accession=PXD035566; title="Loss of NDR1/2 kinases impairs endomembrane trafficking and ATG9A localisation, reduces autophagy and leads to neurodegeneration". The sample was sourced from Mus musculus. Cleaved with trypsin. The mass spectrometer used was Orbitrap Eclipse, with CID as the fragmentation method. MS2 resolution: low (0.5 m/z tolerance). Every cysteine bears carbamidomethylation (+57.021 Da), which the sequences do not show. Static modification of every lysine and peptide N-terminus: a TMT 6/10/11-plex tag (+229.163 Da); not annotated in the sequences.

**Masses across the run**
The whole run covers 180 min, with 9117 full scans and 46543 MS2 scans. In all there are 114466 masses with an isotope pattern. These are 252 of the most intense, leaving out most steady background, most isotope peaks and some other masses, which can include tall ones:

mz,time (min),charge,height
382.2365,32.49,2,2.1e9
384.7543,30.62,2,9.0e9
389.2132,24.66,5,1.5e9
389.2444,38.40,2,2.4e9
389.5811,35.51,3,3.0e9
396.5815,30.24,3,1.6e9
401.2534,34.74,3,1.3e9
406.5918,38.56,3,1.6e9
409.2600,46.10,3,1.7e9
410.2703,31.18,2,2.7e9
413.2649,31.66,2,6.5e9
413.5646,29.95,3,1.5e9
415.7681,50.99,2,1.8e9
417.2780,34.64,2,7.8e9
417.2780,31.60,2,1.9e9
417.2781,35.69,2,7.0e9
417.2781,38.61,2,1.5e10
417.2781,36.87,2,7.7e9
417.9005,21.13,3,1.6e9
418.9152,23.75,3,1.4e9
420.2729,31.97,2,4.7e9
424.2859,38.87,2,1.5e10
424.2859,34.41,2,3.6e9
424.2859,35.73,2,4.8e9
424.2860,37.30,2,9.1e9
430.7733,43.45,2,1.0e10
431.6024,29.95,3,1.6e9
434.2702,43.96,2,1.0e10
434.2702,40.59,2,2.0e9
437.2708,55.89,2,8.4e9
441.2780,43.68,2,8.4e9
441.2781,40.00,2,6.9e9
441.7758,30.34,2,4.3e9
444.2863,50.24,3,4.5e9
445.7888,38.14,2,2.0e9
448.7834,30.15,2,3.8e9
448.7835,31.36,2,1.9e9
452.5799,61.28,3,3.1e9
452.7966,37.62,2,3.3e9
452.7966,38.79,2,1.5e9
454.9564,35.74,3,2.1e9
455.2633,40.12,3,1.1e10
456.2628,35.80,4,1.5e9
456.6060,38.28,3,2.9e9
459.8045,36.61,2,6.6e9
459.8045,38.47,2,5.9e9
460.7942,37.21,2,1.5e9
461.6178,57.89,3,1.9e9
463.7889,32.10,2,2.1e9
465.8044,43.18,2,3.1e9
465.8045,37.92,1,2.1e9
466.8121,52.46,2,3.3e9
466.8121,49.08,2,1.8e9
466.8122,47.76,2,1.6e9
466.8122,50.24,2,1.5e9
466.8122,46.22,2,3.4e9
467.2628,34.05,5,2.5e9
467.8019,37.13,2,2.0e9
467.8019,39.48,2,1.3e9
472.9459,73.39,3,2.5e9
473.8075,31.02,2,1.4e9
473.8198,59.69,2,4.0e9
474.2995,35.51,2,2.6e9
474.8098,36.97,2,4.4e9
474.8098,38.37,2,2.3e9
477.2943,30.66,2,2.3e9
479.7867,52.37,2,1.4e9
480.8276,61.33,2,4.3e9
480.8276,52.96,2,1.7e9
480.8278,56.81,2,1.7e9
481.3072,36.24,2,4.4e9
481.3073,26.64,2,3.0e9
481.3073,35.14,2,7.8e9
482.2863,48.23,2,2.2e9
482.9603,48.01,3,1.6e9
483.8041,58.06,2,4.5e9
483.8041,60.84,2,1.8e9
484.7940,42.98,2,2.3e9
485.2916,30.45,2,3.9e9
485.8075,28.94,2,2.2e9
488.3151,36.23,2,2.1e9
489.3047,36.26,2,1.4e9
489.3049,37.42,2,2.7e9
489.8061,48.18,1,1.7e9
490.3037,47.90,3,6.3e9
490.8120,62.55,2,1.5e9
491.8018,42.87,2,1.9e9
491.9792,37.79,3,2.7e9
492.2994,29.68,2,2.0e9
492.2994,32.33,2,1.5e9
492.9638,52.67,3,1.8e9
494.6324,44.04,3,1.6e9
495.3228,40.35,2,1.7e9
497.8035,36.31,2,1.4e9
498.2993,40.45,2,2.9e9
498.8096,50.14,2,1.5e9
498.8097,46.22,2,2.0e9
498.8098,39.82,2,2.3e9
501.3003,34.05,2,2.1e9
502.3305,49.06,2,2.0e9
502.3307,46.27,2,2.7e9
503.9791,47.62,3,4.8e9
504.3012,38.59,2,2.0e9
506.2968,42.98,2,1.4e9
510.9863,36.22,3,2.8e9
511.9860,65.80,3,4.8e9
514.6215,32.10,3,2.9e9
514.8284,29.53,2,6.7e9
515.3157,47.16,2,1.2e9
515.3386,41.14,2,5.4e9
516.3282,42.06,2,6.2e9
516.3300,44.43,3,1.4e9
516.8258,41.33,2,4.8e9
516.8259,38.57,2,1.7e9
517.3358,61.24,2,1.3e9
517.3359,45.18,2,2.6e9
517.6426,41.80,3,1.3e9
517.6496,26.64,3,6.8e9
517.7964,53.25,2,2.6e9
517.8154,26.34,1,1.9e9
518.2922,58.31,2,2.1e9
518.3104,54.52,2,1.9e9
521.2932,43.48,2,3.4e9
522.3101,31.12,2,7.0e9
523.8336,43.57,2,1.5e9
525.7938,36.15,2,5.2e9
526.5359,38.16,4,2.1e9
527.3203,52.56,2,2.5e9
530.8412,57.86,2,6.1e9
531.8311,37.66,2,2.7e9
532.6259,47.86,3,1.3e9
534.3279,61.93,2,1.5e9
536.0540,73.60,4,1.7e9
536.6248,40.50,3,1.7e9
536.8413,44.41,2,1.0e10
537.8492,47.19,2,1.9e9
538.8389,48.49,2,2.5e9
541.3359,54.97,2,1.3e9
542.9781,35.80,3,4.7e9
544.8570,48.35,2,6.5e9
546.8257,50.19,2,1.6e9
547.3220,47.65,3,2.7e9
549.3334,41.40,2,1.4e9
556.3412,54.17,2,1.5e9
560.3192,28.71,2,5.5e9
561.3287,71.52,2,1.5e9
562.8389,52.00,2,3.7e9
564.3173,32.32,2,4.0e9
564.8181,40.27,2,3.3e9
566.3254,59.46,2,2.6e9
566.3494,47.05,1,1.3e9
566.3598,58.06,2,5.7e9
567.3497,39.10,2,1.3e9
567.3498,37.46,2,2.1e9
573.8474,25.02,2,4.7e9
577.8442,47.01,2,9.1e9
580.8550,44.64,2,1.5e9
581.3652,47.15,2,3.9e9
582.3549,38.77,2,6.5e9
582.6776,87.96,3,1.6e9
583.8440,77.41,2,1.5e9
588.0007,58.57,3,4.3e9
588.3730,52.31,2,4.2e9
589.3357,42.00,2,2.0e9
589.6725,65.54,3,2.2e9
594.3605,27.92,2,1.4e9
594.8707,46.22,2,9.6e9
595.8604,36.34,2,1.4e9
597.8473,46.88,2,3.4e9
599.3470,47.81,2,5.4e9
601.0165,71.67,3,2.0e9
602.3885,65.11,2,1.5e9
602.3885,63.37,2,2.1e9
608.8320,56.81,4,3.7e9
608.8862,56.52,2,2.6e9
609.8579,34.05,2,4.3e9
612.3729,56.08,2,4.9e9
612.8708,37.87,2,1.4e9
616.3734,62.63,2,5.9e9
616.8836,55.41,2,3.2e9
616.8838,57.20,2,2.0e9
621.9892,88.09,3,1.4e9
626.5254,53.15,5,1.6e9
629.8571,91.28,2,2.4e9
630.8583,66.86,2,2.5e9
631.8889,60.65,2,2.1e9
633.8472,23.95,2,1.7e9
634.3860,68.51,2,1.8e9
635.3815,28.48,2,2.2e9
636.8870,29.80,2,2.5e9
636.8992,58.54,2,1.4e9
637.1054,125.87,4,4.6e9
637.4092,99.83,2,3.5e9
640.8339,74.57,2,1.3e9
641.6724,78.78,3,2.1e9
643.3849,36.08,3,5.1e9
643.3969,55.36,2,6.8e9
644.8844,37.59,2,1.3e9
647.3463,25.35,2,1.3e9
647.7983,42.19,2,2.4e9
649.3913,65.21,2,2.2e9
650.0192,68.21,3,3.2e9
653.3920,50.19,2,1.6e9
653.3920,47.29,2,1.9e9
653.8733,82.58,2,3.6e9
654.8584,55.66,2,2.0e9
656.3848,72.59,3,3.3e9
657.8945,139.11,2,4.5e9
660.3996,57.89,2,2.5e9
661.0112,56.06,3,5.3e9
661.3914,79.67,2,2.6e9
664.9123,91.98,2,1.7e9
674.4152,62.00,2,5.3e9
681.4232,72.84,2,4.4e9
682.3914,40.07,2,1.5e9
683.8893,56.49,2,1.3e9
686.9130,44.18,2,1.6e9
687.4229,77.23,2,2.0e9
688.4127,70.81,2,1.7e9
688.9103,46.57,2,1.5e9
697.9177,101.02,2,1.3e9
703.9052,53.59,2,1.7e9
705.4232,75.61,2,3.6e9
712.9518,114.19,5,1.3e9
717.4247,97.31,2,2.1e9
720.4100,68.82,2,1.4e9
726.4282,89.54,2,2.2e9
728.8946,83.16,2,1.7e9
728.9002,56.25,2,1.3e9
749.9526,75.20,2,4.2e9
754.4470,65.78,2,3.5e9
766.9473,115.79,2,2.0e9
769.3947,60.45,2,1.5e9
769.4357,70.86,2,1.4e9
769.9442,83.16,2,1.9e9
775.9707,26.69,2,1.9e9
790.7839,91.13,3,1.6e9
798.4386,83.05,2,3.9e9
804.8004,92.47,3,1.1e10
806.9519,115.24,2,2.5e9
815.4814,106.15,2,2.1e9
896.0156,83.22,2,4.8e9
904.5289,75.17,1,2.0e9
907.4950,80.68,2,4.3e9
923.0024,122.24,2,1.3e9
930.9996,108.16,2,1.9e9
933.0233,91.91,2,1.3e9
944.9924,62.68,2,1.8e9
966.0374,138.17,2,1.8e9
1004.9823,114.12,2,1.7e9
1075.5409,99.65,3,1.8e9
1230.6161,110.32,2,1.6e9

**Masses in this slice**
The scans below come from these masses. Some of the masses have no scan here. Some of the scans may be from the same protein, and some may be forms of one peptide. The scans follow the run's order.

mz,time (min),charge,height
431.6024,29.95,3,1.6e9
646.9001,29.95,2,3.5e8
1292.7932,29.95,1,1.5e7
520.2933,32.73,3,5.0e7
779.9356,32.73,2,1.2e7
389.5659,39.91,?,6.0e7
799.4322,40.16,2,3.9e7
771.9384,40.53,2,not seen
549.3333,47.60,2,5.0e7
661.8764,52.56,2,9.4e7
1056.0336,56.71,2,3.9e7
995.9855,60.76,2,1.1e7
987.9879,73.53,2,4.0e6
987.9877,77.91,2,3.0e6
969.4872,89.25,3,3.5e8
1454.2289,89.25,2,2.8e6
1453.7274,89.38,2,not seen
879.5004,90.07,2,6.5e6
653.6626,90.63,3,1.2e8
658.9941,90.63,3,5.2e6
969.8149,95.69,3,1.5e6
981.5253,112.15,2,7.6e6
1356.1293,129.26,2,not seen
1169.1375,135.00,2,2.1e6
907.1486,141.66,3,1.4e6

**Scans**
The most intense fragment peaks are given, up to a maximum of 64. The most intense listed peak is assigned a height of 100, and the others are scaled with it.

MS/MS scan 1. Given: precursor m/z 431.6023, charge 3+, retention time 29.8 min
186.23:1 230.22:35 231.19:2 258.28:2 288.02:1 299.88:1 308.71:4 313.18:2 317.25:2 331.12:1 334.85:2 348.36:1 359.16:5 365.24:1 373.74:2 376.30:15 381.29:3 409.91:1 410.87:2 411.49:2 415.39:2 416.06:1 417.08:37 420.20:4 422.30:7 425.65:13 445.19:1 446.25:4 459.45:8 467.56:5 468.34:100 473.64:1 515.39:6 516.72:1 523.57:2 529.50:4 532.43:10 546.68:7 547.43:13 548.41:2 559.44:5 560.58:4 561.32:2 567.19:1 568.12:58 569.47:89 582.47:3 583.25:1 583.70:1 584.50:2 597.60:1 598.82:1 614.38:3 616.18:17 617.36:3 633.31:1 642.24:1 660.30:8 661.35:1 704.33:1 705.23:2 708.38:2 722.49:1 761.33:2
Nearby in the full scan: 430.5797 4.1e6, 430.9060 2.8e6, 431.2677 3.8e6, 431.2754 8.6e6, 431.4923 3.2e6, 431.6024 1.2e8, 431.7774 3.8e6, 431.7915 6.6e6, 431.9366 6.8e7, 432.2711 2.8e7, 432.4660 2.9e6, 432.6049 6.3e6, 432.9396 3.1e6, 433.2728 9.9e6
Potential peptides:
1) ESTITRK 99%
Peak identities:
317.25 y3^2
359.16 b1
376.30 y1
381.29 b5^2
425.65 p-18^3
446.25 b2
515.39 y2-17
532.43 y2
547.43 b3
548.41 b3 isotope
660.30 b4
661.35 b4 isotope
761.33 b5

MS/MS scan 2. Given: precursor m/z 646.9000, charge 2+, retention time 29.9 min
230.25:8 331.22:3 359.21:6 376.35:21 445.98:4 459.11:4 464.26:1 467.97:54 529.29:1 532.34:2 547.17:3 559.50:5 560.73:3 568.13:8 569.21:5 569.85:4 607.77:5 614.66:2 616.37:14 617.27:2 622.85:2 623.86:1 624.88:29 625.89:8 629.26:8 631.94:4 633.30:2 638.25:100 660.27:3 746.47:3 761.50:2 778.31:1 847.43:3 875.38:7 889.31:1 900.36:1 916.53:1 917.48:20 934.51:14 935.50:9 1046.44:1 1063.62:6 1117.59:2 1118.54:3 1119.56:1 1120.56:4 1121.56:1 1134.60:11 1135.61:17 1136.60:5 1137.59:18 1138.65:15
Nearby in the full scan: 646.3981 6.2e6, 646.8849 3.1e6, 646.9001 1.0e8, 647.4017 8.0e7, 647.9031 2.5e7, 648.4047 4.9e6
The same neutral mass as scan 1, in a different charge state and at about the same time. Shared peaks include that scan's b3, b4, b5, y1 and y2.
Potential peptides:
1) ESTITRK 99%
Peak identities:
331.22 a1
376.35 y1
467.97 y6^2
529.29 b3-18
532.34 y2
547.17 b3
616.37 y3-17
617.27 y3-17 isotope
633.30 y3
638.25 p-18^2
660.27 b4
746.47 y4
761.50 b5
847.43 y5
917.48 b6
934.51 y6
935.50 y6 isotope

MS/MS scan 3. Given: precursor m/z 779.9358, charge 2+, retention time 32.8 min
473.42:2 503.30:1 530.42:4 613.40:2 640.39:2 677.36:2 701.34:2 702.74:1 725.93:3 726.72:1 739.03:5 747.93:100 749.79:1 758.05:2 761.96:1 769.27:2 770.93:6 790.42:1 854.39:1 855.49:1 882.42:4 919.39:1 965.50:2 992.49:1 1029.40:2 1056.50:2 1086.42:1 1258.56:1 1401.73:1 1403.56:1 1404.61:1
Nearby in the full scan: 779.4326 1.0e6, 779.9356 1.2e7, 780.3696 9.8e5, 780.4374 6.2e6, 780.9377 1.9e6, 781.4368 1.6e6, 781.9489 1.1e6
Potential peptides:
1) ATTHEIM(ox)GPK 99%
Peak identities:
530.42 y3
677.36 y4
769.27 b5
770.93 p-18^2
882.42 b6
1029.40 b7

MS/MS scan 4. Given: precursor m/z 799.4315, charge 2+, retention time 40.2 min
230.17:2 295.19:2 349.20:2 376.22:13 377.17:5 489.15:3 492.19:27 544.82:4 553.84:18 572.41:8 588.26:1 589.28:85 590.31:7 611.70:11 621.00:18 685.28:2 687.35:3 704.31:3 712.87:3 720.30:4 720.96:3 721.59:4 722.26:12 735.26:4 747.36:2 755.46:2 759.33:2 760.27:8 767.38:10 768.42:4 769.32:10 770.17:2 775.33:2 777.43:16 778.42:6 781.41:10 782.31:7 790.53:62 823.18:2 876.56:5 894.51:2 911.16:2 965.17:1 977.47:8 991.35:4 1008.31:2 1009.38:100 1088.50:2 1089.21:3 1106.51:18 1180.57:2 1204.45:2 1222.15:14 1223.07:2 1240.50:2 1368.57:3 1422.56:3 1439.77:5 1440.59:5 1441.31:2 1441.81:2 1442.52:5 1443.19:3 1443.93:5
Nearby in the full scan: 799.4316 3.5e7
Potential peptides:
1) FDETTADGRK 99%
Peak identities:
349.20 a1
376.22 y1
377.17 b1
489.15 y7^2
492.19 b2
544.82 y8-18^2
553.84 y8^2
572.41 y3-17
589.28 y3
590.31 y3 isotope
611.70 b9^2 or y9^2
687.35 y4-17
722.26 b4
775.33 y5
790.53 p-18^2
823.18 b5
876.56 y6
977.47 y7
991.35 b7-18
1009.38 b7
1088.50 y8-18
1106.51 y8

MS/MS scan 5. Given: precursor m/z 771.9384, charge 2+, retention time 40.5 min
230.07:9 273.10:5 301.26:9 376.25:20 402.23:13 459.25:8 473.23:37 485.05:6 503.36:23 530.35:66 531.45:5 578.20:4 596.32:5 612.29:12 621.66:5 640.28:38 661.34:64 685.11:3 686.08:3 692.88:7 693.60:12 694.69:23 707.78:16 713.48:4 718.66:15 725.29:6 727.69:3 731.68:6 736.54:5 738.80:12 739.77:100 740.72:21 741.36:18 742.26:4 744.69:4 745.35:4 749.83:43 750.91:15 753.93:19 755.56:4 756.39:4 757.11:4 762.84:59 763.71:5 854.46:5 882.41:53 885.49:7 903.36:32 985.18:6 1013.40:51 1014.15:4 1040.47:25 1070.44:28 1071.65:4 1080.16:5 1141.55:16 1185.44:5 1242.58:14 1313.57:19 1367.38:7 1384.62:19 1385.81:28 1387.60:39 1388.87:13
Relative to scan 3, this peptide measures about 15.99 Da lighter. Recurring here: scan 3's b6 and y3. Shifted by that mass: that scan's b7 to 1013.40, y4 to 661.34.
Potential peptides:
1) ATTHEIMGPK 99%
Peak identities:
273.10 a1
301.26 b1
376.25 y1
402.23 b2
473.23 y2
503.36 b3
530.35 y3
531.45 y3 isotope
612.29 a4
621.66 y9^2
640.28 b4
661.34 y4
741.36 a5
762.84 p-18^2
854.46 a6
882.41 b6
885.49 y6-18
903.36 y6
1013.40 b7
1040.47 y7
1070.44 b8
1141.55 y8
1242.58 y9

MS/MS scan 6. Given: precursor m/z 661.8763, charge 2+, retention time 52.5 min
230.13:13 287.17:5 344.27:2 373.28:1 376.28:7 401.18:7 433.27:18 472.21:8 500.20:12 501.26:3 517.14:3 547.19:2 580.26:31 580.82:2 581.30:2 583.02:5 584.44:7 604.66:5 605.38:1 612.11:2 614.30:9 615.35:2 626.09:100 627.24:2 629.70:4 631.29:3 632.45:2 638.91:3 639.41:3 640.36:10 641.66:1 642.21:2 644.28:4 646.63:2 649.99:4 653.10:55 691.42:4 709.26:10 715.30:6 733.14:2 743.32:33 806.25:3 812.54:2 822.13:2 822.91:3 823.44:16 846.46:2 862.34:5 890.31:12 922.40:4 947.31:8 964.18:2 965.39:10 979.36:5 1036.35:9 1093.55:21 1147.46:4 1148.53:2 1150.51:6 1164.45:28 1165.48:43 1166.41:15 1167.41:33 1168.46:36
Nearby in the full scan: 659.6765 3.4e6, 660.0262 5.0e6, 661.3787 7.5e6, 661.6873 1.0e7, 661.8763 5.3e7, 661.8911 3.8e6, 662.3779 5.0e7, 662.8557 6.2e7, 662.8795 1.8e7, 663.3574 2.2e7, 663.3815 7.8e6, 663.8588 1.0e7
Potential peptides:
1) GGGVNEFGK 99%
Peak identities:
287.17 b1
344.27 b2
376.28 y1
401.18 b3
433.27 y2
472.21 a4
500.20 b4
501.26 b4 isotope
580.26 y3
614.30 b5
615.35 b5 isotope
653.10 p-18^2
691.42 y4-18
709.26 y4
715.30 a6
743.32 b6
806.25 y5-17
823.44 y5
862.34 a7
890.31 b7
922.40 y6
947.31 b8
979.36 y7
1036.35 y8

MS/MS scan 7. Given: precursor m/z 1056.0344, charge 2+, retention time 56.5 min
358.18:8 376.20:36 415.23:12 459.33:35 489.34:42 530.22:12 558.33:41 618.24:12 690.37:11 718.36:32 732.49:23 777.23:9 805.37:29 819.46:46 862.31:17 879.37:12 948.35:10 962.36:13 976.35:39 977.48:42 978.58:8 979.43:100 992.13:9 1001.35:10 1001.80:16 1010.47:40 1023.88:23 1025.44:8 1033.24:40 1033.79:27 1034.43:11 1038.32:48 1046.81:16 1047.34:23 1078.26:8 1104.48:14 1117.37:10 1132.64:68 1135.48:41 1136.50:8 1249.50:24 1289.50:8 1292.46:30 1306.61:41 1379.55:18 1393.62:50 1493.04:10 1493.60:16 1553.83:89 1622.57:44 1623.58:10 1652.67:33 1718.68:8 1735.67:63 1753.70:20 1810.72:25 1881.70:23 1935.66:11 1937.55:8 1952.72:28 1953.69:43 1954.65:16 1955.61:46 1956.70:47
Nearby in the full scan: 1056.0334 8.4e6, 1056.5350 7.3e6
Potential peptides:
1) AGTVCSGNGVCSNELK 99%
Peak identities:
358.18 b2
376.20 y1
459.33 b3
489.34 y2
530.22 a4
558.33 b4
618.24 y3
690.37 a5
718.36 b5
732.49 y4
777.23 a6 or y12^2
805.37 b6
819.46 y5
862.31 b7
948.35 a8
962.36 y6-17
976.35 b8
979.43 y6
1033.24 b9
1046.81 p-18^2
1078.26 y7
1104.48 a10
1117.37 y8-18
1132.64 b10
1135.48 y8
1136.50 y8 isotope
1249.50 y9
1289.50 y10-17
1292.46 b11
1306.61 y10
1379.55 b12
1393.62 y11
1493.60 b13
1553.83 y12
1622.57 b14
1623.58 b14 isotope
1652.67 y13
1718.68 b15-17
1735.67 b15
1753.70 y14
1810.72 y15

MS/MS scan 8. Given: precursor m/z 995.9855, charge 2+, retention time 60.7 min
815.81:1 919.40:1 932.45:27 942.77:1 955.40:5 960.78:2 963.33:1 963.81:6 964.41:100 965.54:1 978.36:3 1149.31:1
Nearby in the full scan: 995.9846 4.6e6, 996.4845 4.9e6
Potential peptides:
1) LM(ox)ESHGFEEYM(ox)K 60%
Peak identities: no ion series assigned

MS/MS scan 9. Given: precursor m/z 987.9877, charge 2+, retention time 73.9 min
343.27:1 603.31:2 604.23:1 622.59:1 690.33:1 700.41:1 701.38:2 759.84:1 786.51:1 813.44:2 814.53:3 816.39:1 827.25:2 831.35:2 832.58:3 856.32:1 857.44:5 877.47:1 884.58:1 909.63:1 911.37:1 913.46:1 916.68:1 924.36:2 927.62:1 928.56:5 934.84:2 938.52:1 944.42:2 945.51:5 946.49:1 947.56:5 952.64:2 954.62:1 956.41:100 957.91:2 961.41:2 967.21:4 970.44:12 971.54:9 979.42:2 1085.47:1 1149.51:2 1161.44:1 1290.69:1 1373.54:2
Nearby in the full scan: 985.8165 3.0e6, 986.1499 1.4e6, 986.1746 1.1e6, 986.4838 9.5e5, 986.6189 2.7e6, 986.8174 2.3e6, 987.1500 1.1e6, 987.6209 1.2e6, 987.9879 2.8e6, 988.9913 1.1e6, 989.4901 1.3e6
Potential peptides:
1) LMESHGFEEYM(ox)K 90%
Peak identities:
603.31 b3

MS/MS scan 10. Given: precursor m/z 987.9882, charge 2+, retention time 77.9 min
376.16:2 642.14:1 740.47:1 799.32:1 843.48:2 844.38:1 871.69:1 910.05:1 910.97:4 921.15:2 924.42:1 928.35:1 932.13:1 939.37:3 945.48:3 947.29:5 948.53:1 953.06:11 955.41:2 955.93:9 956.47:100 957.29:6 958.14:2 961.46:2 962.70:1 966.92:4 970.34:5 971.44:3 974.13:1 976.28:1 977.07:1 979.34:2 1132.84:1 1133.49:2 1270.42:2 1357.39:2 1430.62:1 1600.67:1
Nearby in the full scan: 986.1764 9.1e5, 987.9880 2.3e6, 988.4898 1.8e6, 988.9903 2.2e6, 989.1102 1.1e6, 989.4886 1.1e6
Potential peptides:
1) LM(ox)ESHGFEEYMK 90%
Peak identities:
376.16 y1
799.32 y4
928.35 y5

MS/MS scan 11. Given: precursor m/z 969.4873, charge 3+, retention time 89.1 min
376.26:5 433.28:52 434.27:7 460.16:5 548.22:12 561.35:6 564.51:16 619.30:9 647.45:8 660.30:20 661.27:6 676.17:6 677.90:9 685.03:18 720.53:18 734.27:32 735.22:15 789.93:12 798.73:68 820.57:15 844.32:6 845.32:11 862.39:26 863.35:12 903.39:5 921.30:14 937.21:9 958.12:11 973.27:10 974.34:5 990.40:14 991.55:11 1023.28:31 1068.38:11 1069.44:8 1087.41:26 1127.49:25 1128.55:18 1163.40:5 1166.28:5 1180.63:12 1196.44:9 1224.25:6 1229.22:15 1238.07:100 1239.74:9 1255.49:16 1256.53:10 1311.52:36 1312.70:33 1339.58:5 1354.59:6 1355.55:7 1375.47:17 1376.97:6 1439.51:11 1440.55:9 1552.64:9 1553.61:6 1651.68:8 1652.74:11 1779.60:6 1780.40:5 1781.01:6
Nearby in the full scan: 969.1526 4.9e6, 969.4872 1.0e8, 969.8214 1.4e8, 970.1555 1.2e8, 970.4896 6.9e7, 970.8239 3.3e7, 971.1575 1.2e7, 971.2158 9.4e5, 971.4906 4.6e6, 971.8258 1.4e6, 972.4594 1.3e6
Potential peptides:
1) TETVCTFQDGALVQHQQWDGK 99%
Peak identities:
376.26 y1
433.28 y2
434.27 y2 isotope
460.16 b2
548.22 y3
561.35 b3
564.51 y7^2
660.30 b4
661.27 b4 isotope
677.90 y9^2
685.03 b10^2
720.53 b11^2
734.27 y4
735.22 y4 isotope
798.73 y12^2
844.32 y5-18
845.32 y5-17
862.39 y5
863.35 y5 isotope
903.39 b6-18
921.30 b6
990.40 y6
991.55 y6 isotope
1023.28 b16^2
1068.38 b7
1069.44 b7 isotope
1087.41 b17^2
1127.49 y7
1128.55 y7 isotope
1196.44 b8
1224.25 y19^2
1238.07 b19^2
1255.49 y8
1256.53 y8 isotope
1311.52 b9
1312.70 b9 isotope
1354.59 y9
1439.51 b11
1440.55 b11 isotope
1552.64 b12
1553.61 b12 isotope
1651.68 b13

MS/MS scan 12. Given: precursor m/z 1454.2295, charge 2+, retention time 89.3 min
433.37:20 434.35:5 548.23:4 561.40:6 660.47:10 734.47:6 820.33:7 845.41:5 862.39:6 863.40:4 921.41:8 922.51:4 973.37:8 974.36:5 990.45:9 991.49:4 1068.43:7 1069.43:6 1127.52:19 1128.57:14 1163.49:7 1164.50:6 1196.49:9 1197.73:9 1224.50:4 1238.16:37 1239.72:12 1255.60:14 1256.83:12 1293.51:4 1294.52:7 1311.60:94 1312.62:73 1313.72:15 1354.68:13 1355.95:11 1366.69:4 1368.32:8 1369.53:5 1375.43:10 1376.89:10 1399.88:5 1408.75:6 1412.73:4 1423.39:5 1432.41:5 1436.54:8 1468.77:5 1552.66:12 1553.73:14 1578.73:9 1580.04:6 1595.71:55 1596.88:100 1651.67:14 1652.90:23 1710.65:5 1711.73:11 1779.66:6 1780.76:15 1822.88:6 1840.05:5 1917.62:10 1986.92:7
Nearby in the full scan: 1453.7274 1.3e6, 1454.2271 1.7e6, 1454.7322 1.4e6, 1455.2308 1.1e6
Potential peptides:
1) TETVCTFQDGALVQ(deam)HQQWDGK 35%
2) TETVCTFQDGALVQHQQWDGK selected as M+1 20%
3) TETVCTFQDGALVQHQQ(deam)WDGK 15%
4) TETVCTFQDGALVQHQ(deam)QWDGK 15%
Either deamidation, or the instrument picked a heavier isotope.
Peak identities (first sequence):
433.37 y2
434.35 y2 isotope
548.23 y3
561.40 b3
660.47 b4
734.47 y4
820.33 b5
845.41 y5-17
862.39 y5
863.40 y5 isotope
921.41 b6
922.51 b6 isotope
973.37 y6-17
974.36 y6-17 isotope
990.45 y6
991.49 y6 isotope
1068.43 b7
1069.43 b7 isotope
1127.52 y7
1128.57 y7 isotope
1196.49 b8
1224.50 y19^2
1238.16 b19^2
1293.51 b9-18
1294.52 b9-17
1311.60 b9
1312.62 b9 isotope
1468.77 y10
1552.66 b12
1553.73 b12 isotope
1578.73 y12-18
1596.88 y12
1651.67 b13
1711.73 y13
1780.76 b14
1822.88 y14-17
1840.05 y14
1917.62 b15
1986.92 y15

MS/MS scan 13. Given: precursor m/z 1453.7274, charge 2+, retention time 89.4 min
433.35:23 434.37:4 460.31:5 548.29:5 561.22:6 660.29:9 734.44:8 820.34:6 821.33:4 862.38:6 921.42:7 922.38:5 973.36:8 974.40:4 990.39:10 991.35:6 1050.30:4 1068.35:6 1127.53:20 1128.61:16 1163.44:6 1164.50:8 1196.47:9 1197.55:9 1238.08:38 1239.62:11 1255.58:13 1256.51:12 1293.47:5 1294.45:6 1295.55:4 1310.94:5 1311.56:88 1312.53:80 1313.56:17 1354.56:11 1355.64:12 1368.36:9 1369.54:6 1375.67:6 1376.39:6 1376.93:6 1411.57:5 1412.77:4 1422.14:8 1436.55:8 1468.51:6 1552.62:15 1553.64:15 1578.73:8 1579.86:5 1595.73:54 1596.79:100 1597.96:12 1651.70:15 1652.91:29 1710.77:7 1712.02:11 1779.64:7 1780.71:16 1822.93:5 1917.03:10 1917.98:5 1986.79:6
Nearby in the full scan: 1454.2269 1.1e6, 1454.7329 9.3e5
Same neutral mass as scan 11, at another charge and at about the same time. Shared peaks include that scan's b19^2, y2, y3, y5, y6, y7, y8 and y9.
Potential peptides:
1) TETVCTFQDGALVQHQQWDGK 99%
Peak identities:
433.35 y2
434.37 y2 isotope
460.31 b2
548.29 y3
561.22 b3
660.29 b4
820.34 b5
862.38 y5
921.42 b6
922.38 b6 isotope
973.36 y6-17
974.40 y6-17 isotope
990.39 y6
991.35 y6 isotope
1050.30 b7-18
1068.35 b7
1127.53 y7
1128.61 y7 isotope
1164.50 y18-18^2
1196.47 b8
1238.08 b19^2
1255.58 y8
1256.51 y8 isotope
1293.47 b9-18
1294.45 b9-17
1295.55 b9-17 isotope
1311.56 b9
1312.53 b9 isotope
1354.56 y9
1411.57 a11
1552.62 b12
1553.64 b12 isotope
1578.73 y12-17
1579.86 y12-17 isotope
1595.73 y12
1651.70 b13
1710.77 y13
1779.64 b14
1917.03 b15
1917.98 b15 isotope

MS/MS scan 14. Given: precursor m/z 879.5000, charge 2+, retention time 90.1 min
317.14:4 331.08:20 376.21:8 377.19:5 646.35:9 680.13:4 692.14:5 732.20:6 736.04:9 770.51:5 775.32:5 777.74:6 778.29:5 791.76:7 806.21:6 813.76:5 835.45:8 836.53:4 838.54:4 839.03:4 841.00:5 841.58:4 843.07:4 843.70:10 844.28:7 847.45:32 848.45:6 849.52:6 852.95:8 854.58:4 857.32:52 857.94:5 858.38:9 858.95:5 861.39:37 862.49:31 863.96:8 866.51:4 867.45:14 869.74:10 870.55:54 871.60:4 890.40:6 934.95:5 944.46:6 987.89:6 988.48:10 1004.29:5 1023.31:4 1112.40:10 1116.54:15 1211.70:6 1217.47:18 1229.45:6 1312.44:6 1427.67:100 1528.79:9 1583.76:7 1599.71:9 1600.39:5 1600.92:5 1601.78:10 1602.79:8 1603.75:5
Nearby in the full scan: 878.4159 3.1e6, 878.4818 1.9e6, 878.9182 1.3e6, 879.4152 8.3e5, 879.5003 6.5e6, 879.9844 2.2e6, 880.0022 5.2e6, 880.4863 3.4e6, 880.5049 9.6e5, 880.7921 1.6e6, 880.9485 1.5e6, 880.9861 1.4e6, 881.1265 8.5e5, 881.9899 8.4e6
Potential peptides:
1) TPITQVNEVTGTLR 99%
Peak identities:
331.08 b1
646.35 y6
770.51 b5
775.32 y7
841.58 a6
870.55 p-18^2
988.48 y9
1112.40 b8
1116.54 y10
1211.70 b9
1217.47 y11
1427.67 y13
1583.76 b13

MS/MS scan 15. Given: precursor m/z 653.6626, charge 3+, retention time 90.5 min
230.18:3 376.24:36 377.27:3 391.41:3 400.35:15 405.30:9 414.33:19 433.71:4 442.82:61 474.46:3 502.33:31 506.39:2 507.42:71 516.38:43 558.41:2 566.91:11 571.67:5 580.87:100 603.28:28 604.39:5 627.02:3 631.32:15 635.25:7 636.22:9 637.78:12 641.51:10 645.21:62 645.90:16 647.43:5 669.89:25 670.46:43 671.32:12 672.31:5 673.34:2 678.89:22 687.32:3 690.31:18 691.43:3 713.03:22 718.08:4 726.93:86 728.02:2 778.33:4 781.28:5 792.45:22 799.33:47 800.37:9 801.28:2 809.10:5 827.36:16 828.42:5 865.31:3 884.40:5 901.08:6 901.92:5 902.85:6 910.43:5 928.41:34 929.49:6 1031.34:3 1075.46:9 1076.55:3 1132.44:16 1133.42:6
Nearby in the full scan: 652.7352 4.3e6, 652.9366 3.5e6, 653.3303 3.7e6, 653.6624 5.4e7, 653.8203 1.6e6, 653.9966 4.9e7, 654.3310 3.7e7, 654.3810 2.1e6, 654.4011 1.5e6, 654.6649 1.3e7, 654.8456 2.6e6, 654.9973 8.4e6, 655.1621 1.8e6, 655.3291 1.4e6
Compared with scan 10, the neutral mass is about 16.00 Da lighter. Recurring here: that scan's y1, y4 and y5.
Potential peptides:
1) LMESHGFEEYMK 99%
Peak identities:
376.24 y1
377.27 y1 isotope
400.35 y4^2
405.30 b5-18^2
414.33 b5^2
433.71 b6-18^2
442.82 b6^2
507.42 y2 or b7-18^2
516.38 b7^2
566.91 y7^2
580.87 b8^2
603.28 b3
604.39 b3 isotope
635.25 y8^2
636.22 b9-18^2
645.21 b9^2
669.89 y9-18^2
670.46 y3
671.32 y3 isotope
678.89 y9^2
690.31 b4
691.43 b4 isotope
726.93 b10^2
781.28 y4-18
792.45 b11^2
799.33 y4
800.37 y4 isotope
827.36 b5
828.42 b5 isotope
884.40 b6
910.43 y5-18
928.41 y5
929.49 y5 isotope
1031.34 b7
1075.46 y6
1076.55 y6 isotope
1132.44 y7
1133.42 y7 isotope

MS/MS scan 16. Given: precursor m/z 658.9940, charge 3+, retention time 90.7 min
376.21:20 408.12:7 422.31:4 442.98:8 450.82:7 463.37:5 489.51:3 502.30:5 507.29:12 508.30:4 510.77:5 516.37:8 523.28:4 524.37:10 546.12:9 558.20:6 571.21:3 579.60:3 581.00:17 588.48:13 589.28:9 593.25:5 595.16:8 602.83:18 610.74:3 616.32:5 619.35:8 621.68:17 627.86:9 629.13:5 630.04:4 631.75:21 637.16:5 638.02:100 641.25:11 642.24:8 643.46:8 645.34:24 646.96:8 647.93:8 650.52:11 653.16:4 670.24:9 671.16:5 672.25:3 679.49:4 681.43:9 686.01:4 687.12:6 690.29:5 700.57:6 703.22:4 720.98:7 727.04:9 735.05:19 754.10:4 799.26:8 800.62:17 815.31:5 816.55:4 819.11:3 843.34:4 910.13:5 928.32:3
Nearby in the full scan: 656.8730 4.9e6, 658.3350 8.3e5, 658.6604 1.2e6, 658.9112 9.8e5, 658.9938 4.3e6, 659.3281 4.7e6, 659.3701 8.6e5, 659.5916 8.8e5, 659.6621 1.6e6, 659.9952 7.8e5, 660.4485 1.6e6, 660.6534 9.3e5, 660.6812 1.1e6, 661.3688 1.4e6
Potential peptides:
1) LMESH(ox)GFEEYMK 45%
2) LM(ox)ESHGFEEYMK 20%
3) LMESHGFEEYM(ox)K 10%
Localization is not certain.
Peak identities (first sequence):
376.21 y1
507.29 y2
508.30 y2 isotope
524.37 b7^2
670.24 y3
671.16 y3 isotope
690.29 b4
735.05 b10^2
799.26 y4
800.62 b11^2
843.34 b5
928.32 y5

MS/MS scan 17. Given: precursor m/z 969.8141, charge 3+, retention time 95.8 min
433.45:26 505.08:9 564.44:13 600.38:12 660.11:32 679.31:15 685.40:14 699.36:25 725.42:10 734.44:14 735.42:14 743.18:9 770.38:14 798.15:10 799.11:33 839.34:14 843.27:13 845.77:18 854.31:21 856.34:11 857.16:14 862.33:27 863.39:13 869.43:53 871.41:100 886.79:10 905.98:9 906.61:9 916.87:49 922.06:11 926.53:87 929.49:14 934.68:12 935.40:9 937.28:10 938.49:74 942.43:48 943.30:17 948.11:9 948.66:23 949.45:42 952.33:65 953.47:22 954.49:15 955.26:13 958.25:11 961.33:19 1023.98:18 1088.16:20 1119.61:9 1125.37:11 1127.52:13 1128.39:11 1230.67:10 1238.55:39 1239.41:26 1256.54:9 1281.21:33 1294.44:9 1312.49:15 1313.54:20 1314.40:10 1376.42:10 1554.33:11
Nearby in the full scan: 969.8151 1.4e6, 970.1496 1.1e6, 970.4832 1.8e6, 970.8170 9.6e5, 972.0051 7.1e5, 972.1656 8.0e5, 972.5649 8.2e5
Potential peptides:
1) TETVCTFQDGALVQ(deam)HQQWDGK 25%
2) TETVCTFQDGALVQHQ(deam)QWDGK 15%
3) TETVCTFQDGALVQHQQ(deam)WDGK 5%
Localization is not certain.
Peak identities (first sequence):
564.44 y7^2
660.11 b4
734.44 y4
770.38 y11^2
799.11 y12^2
856.34 y13^2
862.33 y5
863.39 y5 isotope
1127.52 y7
1128.39 y7 isotope
1238.55 b19^2 or y8-18
1256.54 y8
1294.44 b9-17

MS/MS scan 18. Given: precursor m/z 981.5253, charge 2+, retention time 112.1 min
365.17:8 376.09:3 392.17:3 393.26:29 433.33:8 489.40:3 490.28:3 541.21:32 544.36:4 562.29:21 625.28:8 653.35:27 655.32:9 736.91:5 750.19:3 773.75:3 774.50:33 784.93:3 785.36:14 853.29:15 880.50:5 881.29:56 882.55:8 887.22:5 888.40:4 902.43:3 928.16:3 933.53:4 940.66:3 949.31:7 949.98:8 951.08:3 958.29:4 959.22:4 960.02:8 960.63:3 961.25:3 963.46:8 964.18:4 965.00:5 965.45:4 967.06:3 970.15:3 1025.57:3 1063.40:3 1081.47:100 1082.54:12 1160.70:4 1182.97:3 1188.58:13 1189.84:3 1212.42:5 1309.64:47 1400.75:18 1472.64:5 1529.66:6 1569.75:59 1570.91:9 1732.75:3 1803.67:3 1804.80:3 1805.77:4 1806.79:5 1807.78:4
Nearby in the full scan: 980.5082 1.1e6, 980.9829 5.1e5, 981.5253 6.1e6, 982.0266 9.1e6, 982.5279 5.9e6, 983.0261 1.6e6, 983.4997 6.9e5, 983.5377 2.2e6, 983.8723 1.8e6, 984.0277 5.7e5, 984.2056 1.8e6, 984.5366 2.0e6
Potential peptides:
1) YPYPMPPLPDEGK 99%
Peak identities:
365.17 a1
376.09 y1
393.26 b1
433.33 y2
541.21 y8^2
544.36 y3-18
562.29 y3
625.28 a3
653.35 b3
655.32 y10^2
736.91 y11^2
750.19 b4
774.50 y5
785.36 y12^2
853.29 a5
881.29 b5
960.63 b6-18
1081.47 y8
1082.54 y8 isotope
1188.58 b8
1309.64 y10
1400.75 b10
1472.64 y11
1529.66 b11
1569.75 y12
1570.91 y12 isotope

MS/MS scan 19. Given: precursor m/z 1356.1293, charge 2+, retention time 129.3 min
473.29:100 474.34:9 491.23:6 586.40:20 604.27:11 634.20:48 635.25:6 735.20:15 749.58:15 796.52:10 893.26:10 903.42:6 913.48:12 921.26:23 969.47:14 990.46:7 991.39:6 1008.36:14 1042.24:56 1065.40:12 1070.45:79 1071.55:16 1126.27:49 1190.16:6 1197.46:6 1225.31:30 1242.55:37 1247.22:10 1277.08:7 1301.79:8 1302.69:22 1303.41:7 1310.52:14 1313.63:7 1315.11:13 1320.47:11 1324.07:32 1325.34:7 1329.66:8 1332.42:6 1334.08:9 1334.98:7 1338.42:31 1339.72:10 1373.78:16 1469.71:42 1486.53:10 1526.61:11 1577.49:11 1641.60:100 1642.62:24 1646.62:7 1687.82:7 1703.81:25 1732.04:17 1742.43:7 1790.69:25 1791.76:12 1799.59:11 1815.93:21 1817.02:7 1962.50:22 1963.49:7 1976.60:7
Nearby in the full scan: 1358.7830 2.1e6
Potential peptides:
1) CEDTWSGCIMGDTGYYLPK 99%
Peak identities:
473.29 y2
474.34 y2 isotope
491.23 a2
586.40 y3
634.20 b3
635.25 b3 isotope
735.20 b4
749.58 y4
893.26 a5
903.42 b5-18
921.26 b5
969.47 y6
990.46 b6-18
1008.36 b6
1065.40 b7
1070.45 y7
1071.55 y7 isotope
1197.46 a8
1225.31 b8
1242.55 y9
1310.52 a9
1320.47 b9-18
1338.42 b9
1373.78 y10
1469.71 b10
1486.53 y11
1526.61 b11
1641.60 b12
1642.62 b12 isotope
1646.62 y12
1703.81 y13
1742.43 b13
1790.69 y14
1791.76 y14 isotope
1799.59 b14
1962.50 b15
1963.49 b15 isotope

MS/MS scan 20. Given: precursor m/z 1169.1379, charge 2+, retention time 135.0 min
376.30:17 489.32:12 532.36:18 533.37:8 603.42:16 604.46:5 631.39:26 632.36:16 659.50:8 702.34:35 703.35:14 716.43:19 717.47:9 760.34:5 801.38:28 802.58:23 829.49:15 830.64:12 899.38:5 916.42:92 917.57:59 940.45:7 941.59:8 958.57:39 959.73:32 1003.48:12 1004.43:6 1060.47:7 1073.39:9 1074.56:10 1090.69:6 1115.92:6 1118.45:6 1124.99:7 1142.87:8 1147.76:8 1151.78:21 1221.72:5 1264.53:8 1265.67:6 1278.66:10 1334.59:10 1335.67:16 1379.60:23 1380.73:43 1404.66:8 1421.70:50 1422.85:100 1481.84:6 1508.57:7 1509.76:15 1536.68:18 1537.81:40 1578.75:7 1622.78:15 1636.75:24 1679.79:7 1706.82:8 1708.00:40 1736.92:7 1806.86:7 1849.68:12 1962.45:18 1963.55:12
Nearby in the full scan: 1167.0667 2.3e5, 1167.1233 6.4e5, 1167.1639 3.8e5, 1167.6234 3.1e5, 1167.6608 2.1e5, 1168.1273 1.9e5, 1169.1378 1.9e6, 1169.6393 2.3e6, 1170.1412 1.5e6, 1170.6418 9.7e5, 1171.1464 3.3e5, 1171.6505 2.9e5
Potential peptides:
1) STNVAVDSGGFDELGGLLK 99%
Peak identities:
376.30 y1
489.32 y2
532.36 b3
533.37 b3 isotope
603.42 a4
631.39 b4
659.50 y4
702.34 b5
703.35 b5 isotope
716.43 y5
717.47 y5 isotope
801.38 b6
829.49 y6
899.38 b7-17
916.42 b7
917.57 b7 isotope
940.45 y7-18
941.59 y7-17
958.57 y7
1003.48 b8
1004.43 b8 isotope
1060.47 b9
1073.39 y8
1264.53 b11
1265.67 b11 isotope
1334.59 y11
1379.60 b12
1404.66 y12-17
1421.70 y12
1508.57 b13
1536.68 y13
1706.82 y15

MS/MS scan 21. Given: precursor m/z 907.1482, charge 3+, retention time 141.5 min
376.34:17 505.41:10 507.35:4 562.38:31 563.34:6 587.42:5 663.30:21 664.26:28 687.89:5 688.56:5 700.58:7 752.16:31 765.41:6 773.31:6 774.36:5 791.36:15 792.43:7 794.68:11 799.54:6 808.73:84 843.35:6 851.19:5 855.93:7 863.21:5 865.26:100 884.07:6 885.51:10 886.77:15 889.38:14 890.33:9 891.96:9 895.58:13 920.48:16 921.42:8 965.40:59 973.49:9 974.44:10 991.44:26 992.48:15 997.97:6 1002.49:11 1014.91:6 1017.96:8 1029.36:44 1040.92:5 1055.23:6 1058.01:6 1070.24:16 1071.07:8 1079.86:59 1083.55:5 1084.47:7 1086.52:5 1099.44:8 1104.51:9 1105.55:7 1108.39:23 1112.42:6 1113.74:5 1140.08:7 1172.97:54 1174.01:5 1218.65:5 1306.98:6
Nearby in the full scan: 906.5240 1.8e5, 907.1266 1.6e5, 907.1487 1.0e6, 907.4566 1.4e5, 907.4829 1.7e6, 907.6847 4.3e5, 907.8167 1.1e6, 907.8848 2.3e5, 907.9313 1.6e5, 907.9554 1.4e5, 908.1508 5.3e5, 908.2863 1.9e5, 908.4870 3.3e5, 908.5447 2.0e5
Potential peptides:
1) IHEEFGAVFDQLIAEQTGEK 99%
Peak identities:
376.34 y1
505.41 y2
507.35 b7^2
562.38 y3
563.34 y3 isotope
663.30 y4
687.89 b10^2
752.16 b11^2
791.36 y5
792.43 y5 isotope
799.54 b12-18^2
808.73 b12^2
865.26 b13^2
885.51 b5
889.38 y14^2
891.96 b14-17^2 or b14-18^2
920.48 y6
921.42 y6 isotope
965.40 b15^2
973.49 y7-18
974.44 y7-17
991.44 y7
992.48 y7 isotope
1029.36 b16^2
1079.86 b17^2
1086.52 y8-18
1104.51 y8
1105.55 y8 isotope
1108.39 b18^2
1172.97 b19^2

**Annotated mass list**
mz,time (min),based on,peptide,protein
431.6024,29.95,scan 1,ESTITRK,Fabp5
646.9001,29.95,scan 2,ESTITRK,Fabp5
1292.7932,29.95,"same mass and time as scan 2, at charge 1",ESTITRK,Fabp5
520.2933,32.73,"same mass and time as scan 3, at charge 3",ATTHEIM(ox)GPK,Picalm
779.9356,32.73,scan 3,ATTHEIM(ox)GPK,Picalm
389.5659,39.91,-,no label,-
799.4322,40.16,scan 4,FDETTADGRK,Fabp5
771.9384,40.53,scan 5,ATTHEIMGPK,Picalm
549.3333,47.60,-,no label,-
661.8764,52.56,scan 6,GGGVNEFGK,Adam22
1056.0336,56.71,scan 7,AGTVCSGNGVCSNELK,Adam22
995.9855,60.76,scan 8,LM(ox)ESHGFEEYM(ox)K (uncertain),"Fabp5, if the peptide is right"
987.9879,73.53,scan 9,LMESHGFEEYM(ox)K,Fabp5
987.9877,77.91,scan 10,LM(ox)ESHGFEEYMK,Fabp5
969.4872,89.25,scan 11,TETVCTFQDGALVQHQQWDGK,Fabp5
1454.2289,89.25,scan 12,TETVCTFQDGALVQ(deam)HQQWDGK (uncertain),Fabp5
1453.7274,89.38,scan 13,TETVCTFQDGALVQHQQWDGK,Fabp5
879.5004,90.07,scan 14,TPITQVNEVTGTLR,Mrpl49
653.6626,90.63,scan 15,LMESHGFEEYMK,Fabp5
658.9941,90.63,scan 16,LMESH(ox)GFEEYMK (only a guess),"Fabp5, if the peptide is right"
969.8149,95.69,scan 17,TETVCTFQDGALVQ(deam)HQQWDGK (only a guess),"Fabp5, if the peptide is right"
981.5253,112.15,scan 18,YPYPMPPLPDEGK,Adam22
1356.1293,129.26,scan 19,CEDTWSGCIMGDTGYYLPK,Adam22
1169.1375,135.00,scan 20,STNVAVDSGGFDELGGLLK,Picalm
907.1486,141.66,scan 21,IHEEFGAVFDQLIAEQTGEK,Tiam1

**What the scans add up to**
- Scans 1, 2, 4, 9, 10, 11, 12, 13 and 15: 4 peptides of Fatty acid-binding protein 5 (Fabp5, Q05816). These scans cover residues 13-24 and 73-110 of its 135 residues. Scans 8, 16 and 17 may belong here too.
- Scans 3, 5 and 20: 2 peptides of Phosphatidylinositol-binding clathrin assembly protein (Picalm, Q7M6Y3). These scans cover residues 29-38 and 497-515 of its 660 residues.
- Scans 6, 7, 18 and 19: 4 peptides of Disintegrin and metalloproteinase domain-containing protein 22 (Adam22, Q9R1V6). These scans cover residues 352-360, 392-410, 682-697 and 878-890 of its 904 residues.